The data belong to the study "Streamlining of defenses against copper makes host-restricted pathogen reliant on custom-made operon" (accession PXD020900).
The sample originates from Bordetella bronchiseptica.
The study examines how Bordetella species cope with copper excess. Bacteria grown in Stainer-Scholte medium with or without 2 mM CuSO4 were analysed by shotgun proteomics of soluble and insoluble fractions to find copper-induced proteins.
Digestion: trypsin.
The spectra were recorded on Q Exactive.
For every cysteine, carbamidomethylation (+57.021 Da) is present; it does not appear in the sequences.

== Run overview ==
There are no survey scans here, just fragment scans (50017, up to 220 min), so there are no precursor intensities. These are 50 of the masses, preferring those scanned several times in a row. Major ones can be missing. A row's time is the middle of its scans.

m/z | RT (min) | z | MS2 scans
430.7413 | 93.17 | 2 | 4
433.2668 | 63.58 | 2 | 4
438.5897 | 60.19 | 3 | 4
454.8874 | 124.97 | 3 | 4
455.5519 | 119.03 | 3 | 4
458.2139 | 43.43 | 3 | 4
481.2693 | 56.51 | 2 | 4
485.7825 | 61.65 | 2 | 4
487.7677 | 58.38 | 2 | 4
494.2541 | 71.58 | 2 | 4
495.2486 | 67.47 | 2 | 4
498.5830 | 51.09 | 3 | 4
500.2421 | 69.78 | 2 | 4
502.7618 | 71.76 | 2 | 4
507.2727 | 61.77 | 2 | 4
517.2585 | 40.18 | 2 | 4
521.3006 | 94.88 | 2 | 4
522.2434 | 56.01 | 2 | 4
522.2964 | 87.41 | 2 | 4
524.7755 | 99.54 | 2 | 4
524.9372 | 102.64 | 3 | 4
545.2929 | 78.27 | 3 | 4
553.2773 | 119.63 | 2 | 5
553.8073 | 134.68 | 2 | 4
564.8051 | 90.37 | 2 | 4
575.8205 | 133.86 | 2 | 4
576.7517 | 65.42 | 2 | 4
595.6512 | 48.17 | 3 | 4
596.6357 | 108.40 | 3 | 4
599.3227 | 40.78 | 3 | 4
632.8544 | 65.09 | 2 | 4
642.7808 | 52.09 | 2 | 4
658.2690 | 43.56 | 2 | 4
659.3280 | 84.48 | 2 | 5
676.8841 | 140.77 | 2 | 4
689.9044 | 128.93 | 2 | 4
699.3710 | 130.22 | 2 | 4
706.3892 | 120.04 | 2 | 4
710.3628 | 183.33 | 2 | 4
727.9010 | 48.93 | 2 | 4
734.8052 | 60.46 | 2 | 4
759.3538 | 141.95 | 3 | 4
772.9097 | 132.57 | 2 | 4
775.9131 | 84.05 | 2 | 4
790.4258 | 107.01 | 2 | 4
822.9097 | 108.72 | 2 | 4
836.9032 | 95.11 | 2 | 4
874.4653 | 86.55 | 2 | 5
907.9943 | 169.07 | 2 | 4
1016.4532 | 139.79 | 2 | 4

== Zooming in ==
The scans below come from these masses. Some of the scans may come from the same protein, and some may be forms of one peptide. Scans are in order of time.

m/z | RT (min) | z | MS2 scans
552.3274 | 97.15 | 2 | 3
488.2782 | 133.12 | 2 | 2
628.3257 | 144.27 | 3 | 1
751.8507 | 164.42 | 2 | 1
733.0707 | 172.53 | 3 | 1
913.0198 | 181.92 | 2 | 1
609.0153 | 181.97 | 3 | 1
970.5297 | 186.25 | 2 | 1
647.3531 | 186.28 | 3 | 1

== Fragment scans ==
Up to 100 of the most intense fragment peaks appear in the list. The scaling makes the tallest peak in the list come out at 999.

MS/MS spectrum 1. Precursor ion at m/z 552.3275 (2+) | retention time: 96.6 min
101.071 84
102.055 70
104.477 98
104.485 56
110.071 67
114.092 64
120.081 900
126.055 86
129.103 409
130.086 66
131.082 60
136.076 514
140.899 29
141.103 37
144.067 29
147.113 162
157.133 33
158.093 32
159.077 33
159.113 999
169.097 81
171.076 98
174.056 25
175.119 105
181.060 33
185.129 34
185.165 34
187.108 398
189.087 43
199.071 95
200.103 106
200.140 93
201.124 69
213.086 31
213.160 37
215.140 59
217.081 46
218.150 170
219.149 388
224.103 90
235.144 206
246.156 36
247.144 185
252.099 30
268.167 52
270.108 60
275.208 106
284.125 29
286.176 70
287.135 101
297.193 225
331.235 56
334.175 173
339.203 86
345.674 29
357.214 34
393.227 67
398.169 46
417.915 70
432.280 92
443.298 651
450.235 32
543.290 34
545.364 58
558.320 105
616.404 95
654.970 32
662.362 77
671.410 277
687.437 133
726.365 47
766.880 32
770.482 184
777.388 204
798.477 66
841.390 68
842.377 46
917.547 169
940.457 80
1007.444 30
Interpreted peaks:
ion	m/z
y1+	147.113
y2+	275.208
y4+	443.298
y5+	558.320
y6+	671.410
y7+	770.482
y8+	917.547
b2+	187.108
b3+	334.175
y1-H2O+	129.103
y1-NH3+	130.086
b2-H2O+	169.097
a2+	159.113
int. VI-CO	185.165
int. AK	200.140
int. DP	213.086
int. VI	213.160
int. VF-CO	219.149
int. VF	247.144
int. DPA	284.125
int. PAK	297.193
imm F	120.081
Match: SVFVIDPAKK
Match probability: 0.99
Close rivals: none in contention
Source protein: Redoxin (L490_3308, A0ABR4RAP8)
Probable co-eluting peptide: ESAQAALTLAK, charge 2, m/z 551.81; its peaks: b2+ 217.081, y2+ 218.150, y3+ 331.235, y4+ 432.280, y5+ 545.364, y6+ 616.404, y7+ 687.437

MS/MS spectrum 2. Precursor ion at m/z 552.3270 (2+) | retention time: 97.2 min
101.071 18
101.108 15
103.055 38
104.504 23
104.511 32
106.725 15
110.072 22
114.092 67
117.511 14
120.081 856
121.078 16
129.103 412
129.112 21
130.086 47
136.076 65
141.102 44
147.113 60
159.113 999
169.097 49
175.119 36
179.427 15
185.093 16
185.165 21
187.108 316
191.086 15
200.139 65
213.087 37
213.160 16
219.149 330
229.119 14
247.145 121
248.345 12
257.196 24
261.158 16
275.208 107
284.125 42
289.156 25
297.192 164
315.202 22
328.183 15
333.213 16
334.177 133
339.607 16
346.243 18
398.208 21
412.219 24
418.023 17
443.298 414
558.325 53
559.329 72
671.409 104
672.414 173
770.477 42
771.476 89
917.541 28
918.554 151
Same precursor as scan 1. The peaks in common include scan 1's b3+, y1+, y2+, y4+, y5+, y6+, y7+ and y8+.
Interpreted peaks:
ion	m/z
y1+	147.113
y2+	275.208
y3+	346.243
y4+	443.298
y5+	558.325
y6+	671.409
y7+	770.477
y8+	917.541
b2+	187.108
b3+	334.177
y1-H2O+	129.103
y1-NH3+	130.086
y2-H2O+	257.196
b2-H2O+	169.097
a2+	159.113
int. DP-CO	185.093
int. VI-CO	185.165
int. AK	200.139
int. DP	213.087
int. VI	213.160
int. VF-CO	219.149
int. ID	229.119
int. VF	247.145
int. DPA	284.125
int. PAK	297.192
int. DPAK	412.219
imm K	101.108
imm F	120.081
Match: SVFVIDPAKK
Match probability: 0.99
Close rivals: none in contention
Source protein: Redoxin (L490_3308, A0ABR4RAP8)

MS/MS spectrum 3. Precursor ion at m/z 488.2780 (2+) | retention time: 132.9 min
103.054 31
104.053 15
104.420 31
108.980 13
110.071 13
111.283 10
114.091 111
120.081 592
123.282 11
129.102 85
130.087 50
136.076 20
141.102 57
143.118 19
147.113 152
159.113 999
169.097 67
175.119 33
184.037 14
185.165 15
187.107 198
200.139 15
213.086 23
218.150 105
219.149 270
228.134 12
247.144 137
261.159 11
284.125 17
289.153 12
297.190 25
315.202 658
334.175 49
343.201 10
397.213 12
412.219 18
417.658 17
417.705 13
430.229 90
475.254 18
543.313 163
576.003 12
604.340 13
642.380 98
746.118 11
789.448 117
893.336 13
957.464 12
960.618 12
Against scan 2, this peptide measures about 128.10 Da lighter. The peaks in common include that scan's b2+, b3+ and y1+. Moved by the same mass: that scan's y3+ to 218.150 (y2+ here), y4+ to 315.202 (y3+ here), y5+ to 430.229 (y4+ here), y6+ to 543.313 (y5+ here), y7+ to 642.380 (y6+ here).
Interpreted peaks:
ion	m/z
y1+	147.113
y2+	218.150
y3+	315.202
y4+	430.229
y5+	543.313
y6+	642.380
y7+	789.448
b2+	187.107
b3+	334.175
y1-H2O+	129.102
y1-NH3+	130.087
y2-H2O+	200.139
y3-H2O+	297.190
y4-H2O+	412.219
b2-H2O+	169.097
a2+	159.113
int. DP	213.086
int. VF-CO	219.149
int. VF	247.144
int. DPA	284.125
int. FVID	475.254
imm F	120.081
Match: SVFVIDPAK
Match probability: 0.99
Close rivals: none in contention
Source protein: Redoxin (L490_3308, A0ABR4RAP8)

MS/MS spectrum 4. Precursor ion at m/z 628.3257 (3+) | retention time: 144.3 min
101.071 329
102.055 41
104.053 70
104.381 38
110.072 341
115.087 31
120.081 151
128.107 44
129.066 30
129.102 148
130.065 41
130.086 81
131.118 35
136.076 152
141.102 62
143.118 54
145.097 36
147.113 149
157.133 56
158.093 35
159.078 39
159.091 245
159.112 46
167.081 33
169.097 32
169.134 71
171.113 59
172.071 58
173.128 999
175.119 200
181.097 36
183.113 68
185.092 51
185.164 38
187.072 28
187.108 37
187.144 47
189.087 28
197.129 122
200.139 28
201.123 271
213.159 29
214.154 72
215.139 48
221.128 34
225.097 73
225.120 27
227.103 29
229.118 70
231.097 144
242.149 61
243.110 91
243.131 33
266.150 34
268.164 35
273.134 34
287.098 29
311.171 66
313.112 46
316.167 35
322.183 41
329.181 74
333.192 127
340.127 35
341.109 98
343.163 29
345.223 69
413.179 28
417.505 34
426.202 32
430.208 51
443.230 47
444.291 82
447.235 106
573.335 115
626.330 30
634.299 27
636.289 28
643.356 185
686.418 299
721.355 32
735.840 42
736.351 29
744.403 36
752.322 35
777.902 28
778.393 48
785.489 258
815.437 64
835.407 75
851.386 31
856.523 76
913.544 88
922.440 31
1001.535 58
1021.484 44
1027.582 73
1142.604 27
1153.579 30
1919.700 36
Interpreted peaks:
ion	m/z
y1+	147.113
y2+	333.192
y3+	447.235
y5+	643.356
y5++	322.183
y6+	744.403
y7+	815.437
y9+	1001.535
y13++	721.355
y14++	777.902
b2+	201.123
b3+	329.181
y1-H2O+	129.102
y1-NH3+	130.086
y2-NH3+	316.167
y3-NH3+	430.208
y5-NH3+	626.330
b2-H2O+	183.113
b3-H2O+	311.171
a2+	173.128
int. DSH	340.127
imm Q	101.071
imm H	110.072
imm W	159.091
Match: SLQLTDSHSVATPVNWK
Match probability: 0.99
Close rivals: none in contention
Source protein: Redoxin (L490_3308, A0ABR4RAP8)

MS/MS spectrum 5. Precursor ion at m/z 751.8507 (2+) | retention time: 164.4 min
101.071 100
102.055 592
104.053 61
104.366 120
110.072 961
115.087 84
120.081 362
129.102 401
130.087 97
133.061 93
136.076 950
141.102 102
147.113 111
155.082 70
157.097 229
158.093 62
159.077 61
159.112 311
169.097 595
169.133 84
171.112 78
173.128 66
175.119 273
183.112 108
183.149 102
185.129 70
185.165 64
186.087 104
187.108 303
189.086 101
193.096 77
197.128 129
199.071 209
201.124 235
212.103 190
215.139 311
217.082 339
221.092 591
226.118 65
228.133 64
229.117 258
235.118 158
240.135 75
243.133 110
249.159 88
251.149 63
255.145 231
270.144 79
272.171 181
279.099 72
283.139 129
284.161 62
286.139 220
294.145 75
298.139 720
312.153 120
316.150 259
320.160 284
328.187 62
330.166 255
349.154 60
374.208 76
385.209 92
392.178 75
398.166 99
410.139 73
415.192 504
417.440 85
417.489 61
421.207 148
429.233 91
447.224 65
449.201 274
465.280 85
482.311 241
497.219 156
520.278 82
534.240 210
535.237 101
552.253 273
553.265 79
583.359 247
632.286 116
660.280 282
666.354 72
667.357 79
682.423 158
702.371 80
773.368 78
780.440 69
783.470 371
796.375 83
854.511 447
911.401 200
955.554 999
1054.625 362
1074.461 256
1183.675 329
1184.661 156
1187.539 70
Interpreted peaks:
ion	m/z
y1+	133.061
y4+	415.192
y5+	552.253
y7+	796.375
y8+	911.401
y9+	1074.461
y10+	1187.539
b2+	187.108
b3+	316.150
b4+	429.233
y2-H2O+	186.087
y4-NH3+	398.166
b2-H2O+	169.097
b3-H2O+	298.139
a2+	159.112
int. PNA	283.139
int. SEL-H2O	312.153
int. SEL	330.166
int. LYD	392.178
int. YDM	410.139
int. DMIH	497.219
imm E	102.055
imm M	104.053
imm H	110.072
imm Y	136.076
Match: VSELYDMIHPNAN
Match probability: 0.99
Close rivals: none in contention
Source protein: Redoxin (L490_3308, A0ABR4RAP8)

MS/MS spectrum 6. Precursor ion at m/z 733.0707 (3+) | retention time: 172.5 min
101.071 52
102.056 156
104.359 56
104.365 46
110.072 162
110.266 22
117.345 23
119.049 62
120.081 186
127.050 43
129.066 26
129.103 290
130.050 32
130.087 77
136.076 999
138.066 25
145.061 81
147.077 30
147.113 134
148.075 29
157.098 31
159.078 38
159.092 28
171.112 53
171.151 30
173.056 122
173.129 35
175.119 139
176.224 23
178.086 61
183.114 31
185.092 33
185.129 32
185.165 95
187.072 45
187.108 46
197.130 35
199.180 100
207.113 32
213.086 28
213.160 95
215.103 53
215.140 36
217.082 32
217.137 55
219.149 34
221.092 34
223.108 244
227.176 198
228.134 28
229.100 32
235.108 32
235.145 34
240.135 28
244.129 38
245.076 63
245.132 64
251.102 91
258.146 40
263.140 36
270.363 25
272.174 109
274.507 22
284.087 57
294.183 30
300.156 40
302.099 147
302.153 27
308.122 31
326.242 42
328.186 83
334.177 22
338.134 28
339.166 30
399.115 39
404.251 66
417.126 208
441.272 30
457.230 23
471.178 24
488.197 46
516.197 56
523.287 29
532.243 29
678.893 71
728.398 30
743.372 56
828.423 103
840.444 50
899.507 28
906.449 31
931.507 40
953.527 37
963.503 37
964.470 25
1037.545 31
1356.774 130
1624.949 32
Interpreted peaks:
ion	m/z
y1+	147.113
y3+	404.251
y8+	931.507
y12+	1356.774
y12++	678.893
b2+	173.056
b3+	302.099
b4+	417.126
b5+	516.197
y1-H2O+	129.103
y1-NH3+	130.087
y2-H2O+	258.146
b3-H2O+	284.087
b4-H2O+	399.115
a2+	145.061
a5+	488.197
imm E	102.056
Match: DGEDVIIVPSLKDEAVIKEK
Match probability: 0.90
Close rivals: none in contention
Source protein: Redoxin (L490_3308, A0ABR4RAP8)

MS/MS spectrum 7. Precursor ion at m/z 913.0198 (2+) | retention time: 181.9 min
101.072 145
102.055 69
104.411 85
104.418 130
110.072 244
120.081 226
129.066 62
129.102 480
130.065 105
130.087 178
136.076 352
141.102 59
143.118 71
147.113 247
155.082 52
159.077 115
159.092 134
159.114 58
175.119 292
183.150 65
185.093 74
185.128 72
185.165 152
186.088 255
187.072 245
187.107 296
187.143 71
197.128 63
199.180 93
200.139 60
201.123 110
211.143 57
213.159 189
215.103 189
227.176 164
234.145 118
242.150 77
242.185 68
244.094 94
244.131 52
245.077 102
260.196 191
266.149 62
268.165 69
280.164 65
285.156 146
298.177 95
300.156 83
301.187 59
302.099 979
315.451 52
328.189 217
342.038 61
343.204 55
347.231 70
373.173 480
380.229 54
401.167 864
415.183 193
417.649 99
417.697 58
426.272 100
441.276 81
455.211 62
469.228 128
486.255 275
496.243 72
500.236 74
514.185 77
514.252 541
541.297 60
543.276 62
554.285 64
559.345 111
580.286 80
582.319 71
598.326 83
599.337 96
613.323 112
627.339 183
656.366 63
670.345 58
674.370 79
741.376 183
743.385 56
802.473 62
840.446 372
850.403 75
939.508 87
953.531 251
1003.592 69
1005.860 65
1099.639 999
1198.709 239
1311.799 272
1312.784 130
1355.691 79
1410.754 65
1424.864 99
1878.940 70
Interpreted peaks:
ion	m/z
y1+	147.113
y2+	260.196
y5+	559.345
y6+	674.370
y7+	802.473
y10+	1099.639
y11+	1198.709
y12+	1311.799
y13+	1424.864
b2+	187.072
b3+	302.099
b4+	401.167
b5+	514.252
b6+	627.339
y1-H2O+	129.102
y1-NH3+	130.087
y2-H2O+	242.185
y6-H2O+	656.366
b5-H2O+	496.243
a2+	159.077
a4+	373.173
a5+	486.255
a6+	599.337
int. PSL-H2O	280.164
int. PSL	298.177
int. EAV	300.156
int. DVI	328.189
int. DEAV	415.183
int. PSLK	426.272
int. PSLKD	541.297
int. PSLKDE	670.345
imm E	102.055
Match: GEDVIIVPSLKDEAVIK
Match probability: 0.99
Close rivals: none in contention
Source protein: Redoxin (L490_3308, A0ABR4RAP8)

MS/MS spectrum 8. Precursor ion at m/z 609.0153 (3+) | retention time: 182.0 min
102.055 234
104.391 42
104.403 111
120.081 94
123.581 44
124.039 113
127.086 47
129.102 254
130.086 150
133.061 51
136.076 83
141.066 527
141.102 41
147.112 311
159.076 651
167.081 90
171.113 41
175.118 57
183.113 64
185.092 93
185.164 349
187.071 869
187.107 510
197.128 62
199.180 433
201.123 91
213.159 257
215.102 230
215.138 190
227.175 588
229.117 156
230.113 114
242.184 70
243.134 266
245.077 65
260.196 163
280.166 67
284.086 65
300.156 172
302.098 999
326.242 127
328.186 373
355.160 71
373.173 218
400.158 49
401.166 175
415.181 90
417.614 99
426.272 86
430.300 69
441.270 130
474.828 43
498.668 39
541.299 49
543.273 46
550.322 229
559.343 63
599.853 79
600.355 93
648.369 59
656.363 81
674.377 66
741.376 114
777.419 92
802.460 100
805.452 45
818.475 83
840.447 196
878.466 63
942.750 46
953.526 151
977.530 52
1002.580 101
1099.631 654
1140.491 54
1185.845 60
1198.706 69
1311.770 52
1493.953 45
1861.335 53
The same neutral mass as scan 7, at another charge and at about the same time. Shared peaks include that scan's b4+, y1+, y2+, y5+, y6+, y7+, y10+ and y11+.
Interpreted peaks:
ion	m/z
y1+	147.112
y2+	260.196
y4+	430.300
y5+	559.343
y6+	674.377
y7+	802.460
y9+	1002.580
y10+	1099.631
y10++	550.322
y11+	1198.706
y11++	599.853
y12+	1311.770
b2+	187.071
b3+	302.098
b4+	401.166
y1-H2O+	129.102
y1-NH3+	130.086
y2-H2O+	242.184
y6-H2O+	656.363
b3-H2O+	284.086
b8-H2O+	805.452
a2+	159.076
a4+	373.173
int. EAV	300.156
int. VII	326.242
int. DVI	328.186
int. DEAV	415.181
int. PSLK	426.272
int. DVII	441.270
int. PSLKD	541.299
imm E	102.055
y11++ iso1	600.355
Match: GEDVIIVPSLKDEAVIK
Match probability: 0.99
Close rivals: none in contention
Source protein: Redoxin (L490_3308, A0ABR4RAP8)

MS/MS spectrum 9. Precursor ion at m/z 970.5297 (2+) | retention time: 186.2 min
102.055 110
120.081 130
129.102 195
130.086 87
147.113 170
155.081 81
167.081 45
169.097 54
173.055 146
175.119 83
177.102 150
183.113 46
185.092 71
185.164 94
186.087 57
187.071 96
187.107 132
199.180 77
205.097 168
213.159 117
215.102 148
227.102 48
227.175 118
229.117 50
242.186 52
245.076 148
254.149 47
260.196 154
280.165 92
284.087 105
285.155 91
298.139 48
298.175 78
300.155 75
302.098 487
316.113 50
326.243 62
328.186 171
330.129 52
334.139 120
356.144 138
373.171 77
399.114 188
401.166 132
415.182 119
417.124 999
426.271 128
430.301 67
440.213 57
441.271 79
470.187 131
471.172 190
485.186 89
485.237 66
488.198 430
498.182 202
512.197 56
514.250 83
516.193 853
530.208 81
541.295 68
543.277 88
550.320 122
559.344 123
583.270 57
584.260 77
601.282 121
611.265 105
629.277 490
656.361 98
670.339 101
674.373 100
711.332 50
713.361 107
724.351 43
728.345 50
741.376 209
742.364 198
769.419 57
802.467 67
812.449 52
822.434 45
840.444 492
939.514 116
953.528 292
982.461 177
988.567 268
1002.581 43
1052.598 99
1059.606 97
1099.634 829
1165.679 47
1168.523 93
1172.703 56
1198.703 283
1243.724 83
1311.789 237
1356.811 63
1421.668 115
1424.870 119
Compared with scan 7, the neutral mass is about 115.02 Da heavier. The peaks in common include scan 7's y2+, y5+, y6+, y7+, y10+, y11+, y12+ and y13+. Shifted by that mass: that scan's b2+ to 302.098 (b3+ here), b3+ to 417.124 (b4+ here), b4+ to 516.193 (b5+ here), b5+ to 629.277 (b6+ here), b6+ to 742.364 (b7+ here).
Interpreted peaks:
ion	m/z
y1+	147.113
y2+	260.196
y4+	430.301
y5+	559.344
y6+	674.373
y7+	802.467
y9+	1002.581
y10+	1099.634
y10++	550.320
y11+	1198.703
y12+	1311.789
y13+	1424.870
b2+	173.055
b3+	302.098
b4+	417.124
b5+	516.193
b6+	629.277
b7+	742.364
y1-H2O+	129.102
y1-NH3+	130.086
y2-H2O+	242.186
y6-H2O+	656.361
b3-H2O+	284.087
b4-H2O+	399.114
b5-H2O+	498.182
b6-H2O+	611.265
b7-H2O+	724.351
a5+	488.198
a6+	601.282
int. PS-H2O	167.081
int. PS	185.092
int. VI-CO	185.164
int. GE	187.071
int. DV-CO	187.107
int. II-CO	199.180
int. VI	213.159
int. DV	215.102
int. II	227.175
int. ED	245.076
int. PSL-H2O	280.165
int. PSL	298.175
int. EAV	300.155
int. DEA	316.113
int. VII	326.243
int. DVI	328.186
int. KDE	373.171
int. GEDV	401.166
int. DEAV	415.182
int. PSLK	426.271
int. DVII	441.271
int. PSLKD	541.295
int. PSLKDE	670.339
imm E	102.055
Match: DGEDVIIVPSLKDEAVIK
Match probability: 0.99
Close rivals: none in contention
Source protein: Redoxin (L490_3308, A0ABR4RAP8)

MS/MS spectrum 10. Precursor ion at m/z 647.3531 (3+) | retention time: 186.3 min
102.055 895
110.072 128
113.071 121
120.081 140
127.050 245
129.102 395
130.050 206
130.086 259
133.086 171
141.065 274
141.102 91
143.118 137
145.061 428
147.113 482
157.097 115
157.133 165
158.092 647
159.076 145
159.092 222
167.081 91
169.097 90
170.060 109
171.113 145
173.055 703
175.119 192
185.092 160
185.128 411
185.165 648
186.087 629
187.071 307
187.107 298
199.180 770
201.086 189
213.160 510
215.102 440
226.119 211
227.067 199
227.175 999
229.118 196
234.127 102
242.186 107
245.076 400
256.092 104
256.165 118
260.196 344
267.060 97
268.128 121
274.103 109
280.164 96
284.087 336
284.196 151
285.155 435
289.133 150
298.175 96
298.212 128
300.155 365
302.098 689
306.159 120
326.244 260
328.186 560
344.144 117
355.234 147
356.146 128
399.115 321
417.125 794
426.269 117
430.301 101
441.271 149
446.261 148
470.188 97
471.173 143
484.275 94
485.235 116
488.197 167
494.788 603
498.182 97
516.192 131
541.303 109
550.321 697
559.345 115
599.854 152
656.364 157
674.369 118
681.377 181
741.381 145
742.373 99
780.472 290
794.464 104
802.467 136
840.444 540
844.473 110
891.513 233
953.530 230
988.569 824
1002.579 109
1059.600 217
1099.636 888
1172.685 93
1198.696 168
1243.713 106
The same neutral mass as scan 9, in a different charge state and at about the same time. The peaks in common include that scan's y4+, y5+, y6+, y7+, y9+, y10+, y10++ and y11+.
Interpreted peaks:
ion	m/z
y1+	147.113
y2+	260.196
y4+	430.301
y5+	559.345
y6+	674.369
y7+	802.467
y9+	1002.579
y10+	1099.636
y10++	550.321
y11+	1198.696
y11++	599.854
b2+	173.055
b3+	302.098
b4+	417.125
b5+	516.192
y1-H2O+	129.102
y1-NH3+	130.086
y2-H2O+	242.186
y6-H2O+	656.364
b3-H2O+	284.087
b4-H2O+	399.115
b5-H2O+	498.182
a2+	145.061
a3+	274.103
a5+	488.197
int. PSL-H2O	280.164
int. AVI	284.196
int. PSL	298.175
int. EAV	300.155
int. VII	326.244
int. DVI	328.186
int. EDV	344.144
int. PSLK	426.269
int. DVII	441.271
imm E	102.055
Match: DGEDVIIVPSLKDEAVIK
Match probability: 0.90
Close rivals: none in contention
Source protein: Redoxin (L490_3308, A0ABR4RAP8)

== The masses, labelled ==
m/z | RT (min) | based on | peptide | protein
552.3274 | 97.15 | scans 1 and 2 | SVFVIDPAKK | Redoxin (A0ABR4RAP8)
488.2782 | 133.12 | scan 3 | SVFVIDPAK | Redoxin (A0ABR4RAP8)
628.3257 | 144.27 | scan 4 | SLQLTDSHSVATPVNWK | Redoxin (A0ABR4RAP8)
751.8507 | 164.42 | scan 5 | VSELYDMIHPNAN | Redoxin (A0ABR4RAP8)
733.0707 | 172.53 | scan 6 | DGEDVIIVPSLKDEAVIKEK | Redoxin (A0ABR4RAP8)
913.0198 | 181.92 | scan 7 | GEDVIIVPSLKDEAVIK | Redoxin (A0ABR4RAP8)
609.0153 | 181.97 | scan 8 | GEDVIIVPSLKDEAVIK | Redoxin (A0ABR4RAP8)
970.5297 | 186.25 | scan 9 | DGEDVIIVPSLKDEAVIK | Redoxin (A0ABR4RAP8)
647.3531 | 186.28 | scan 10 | DGEDVIIVPSLKDEAVIK | Redoxin (A0ABR4RAP8)

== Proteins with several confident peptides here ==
- Scans 1, 2, 3, 4, 5, 6, 7, 8, 9 and 10: 7 peptides of Redoxin (L490_3308, A0ABR4RAP8). These scans cover residues 105-117, 124-133 and 157-193 of its 213 residues.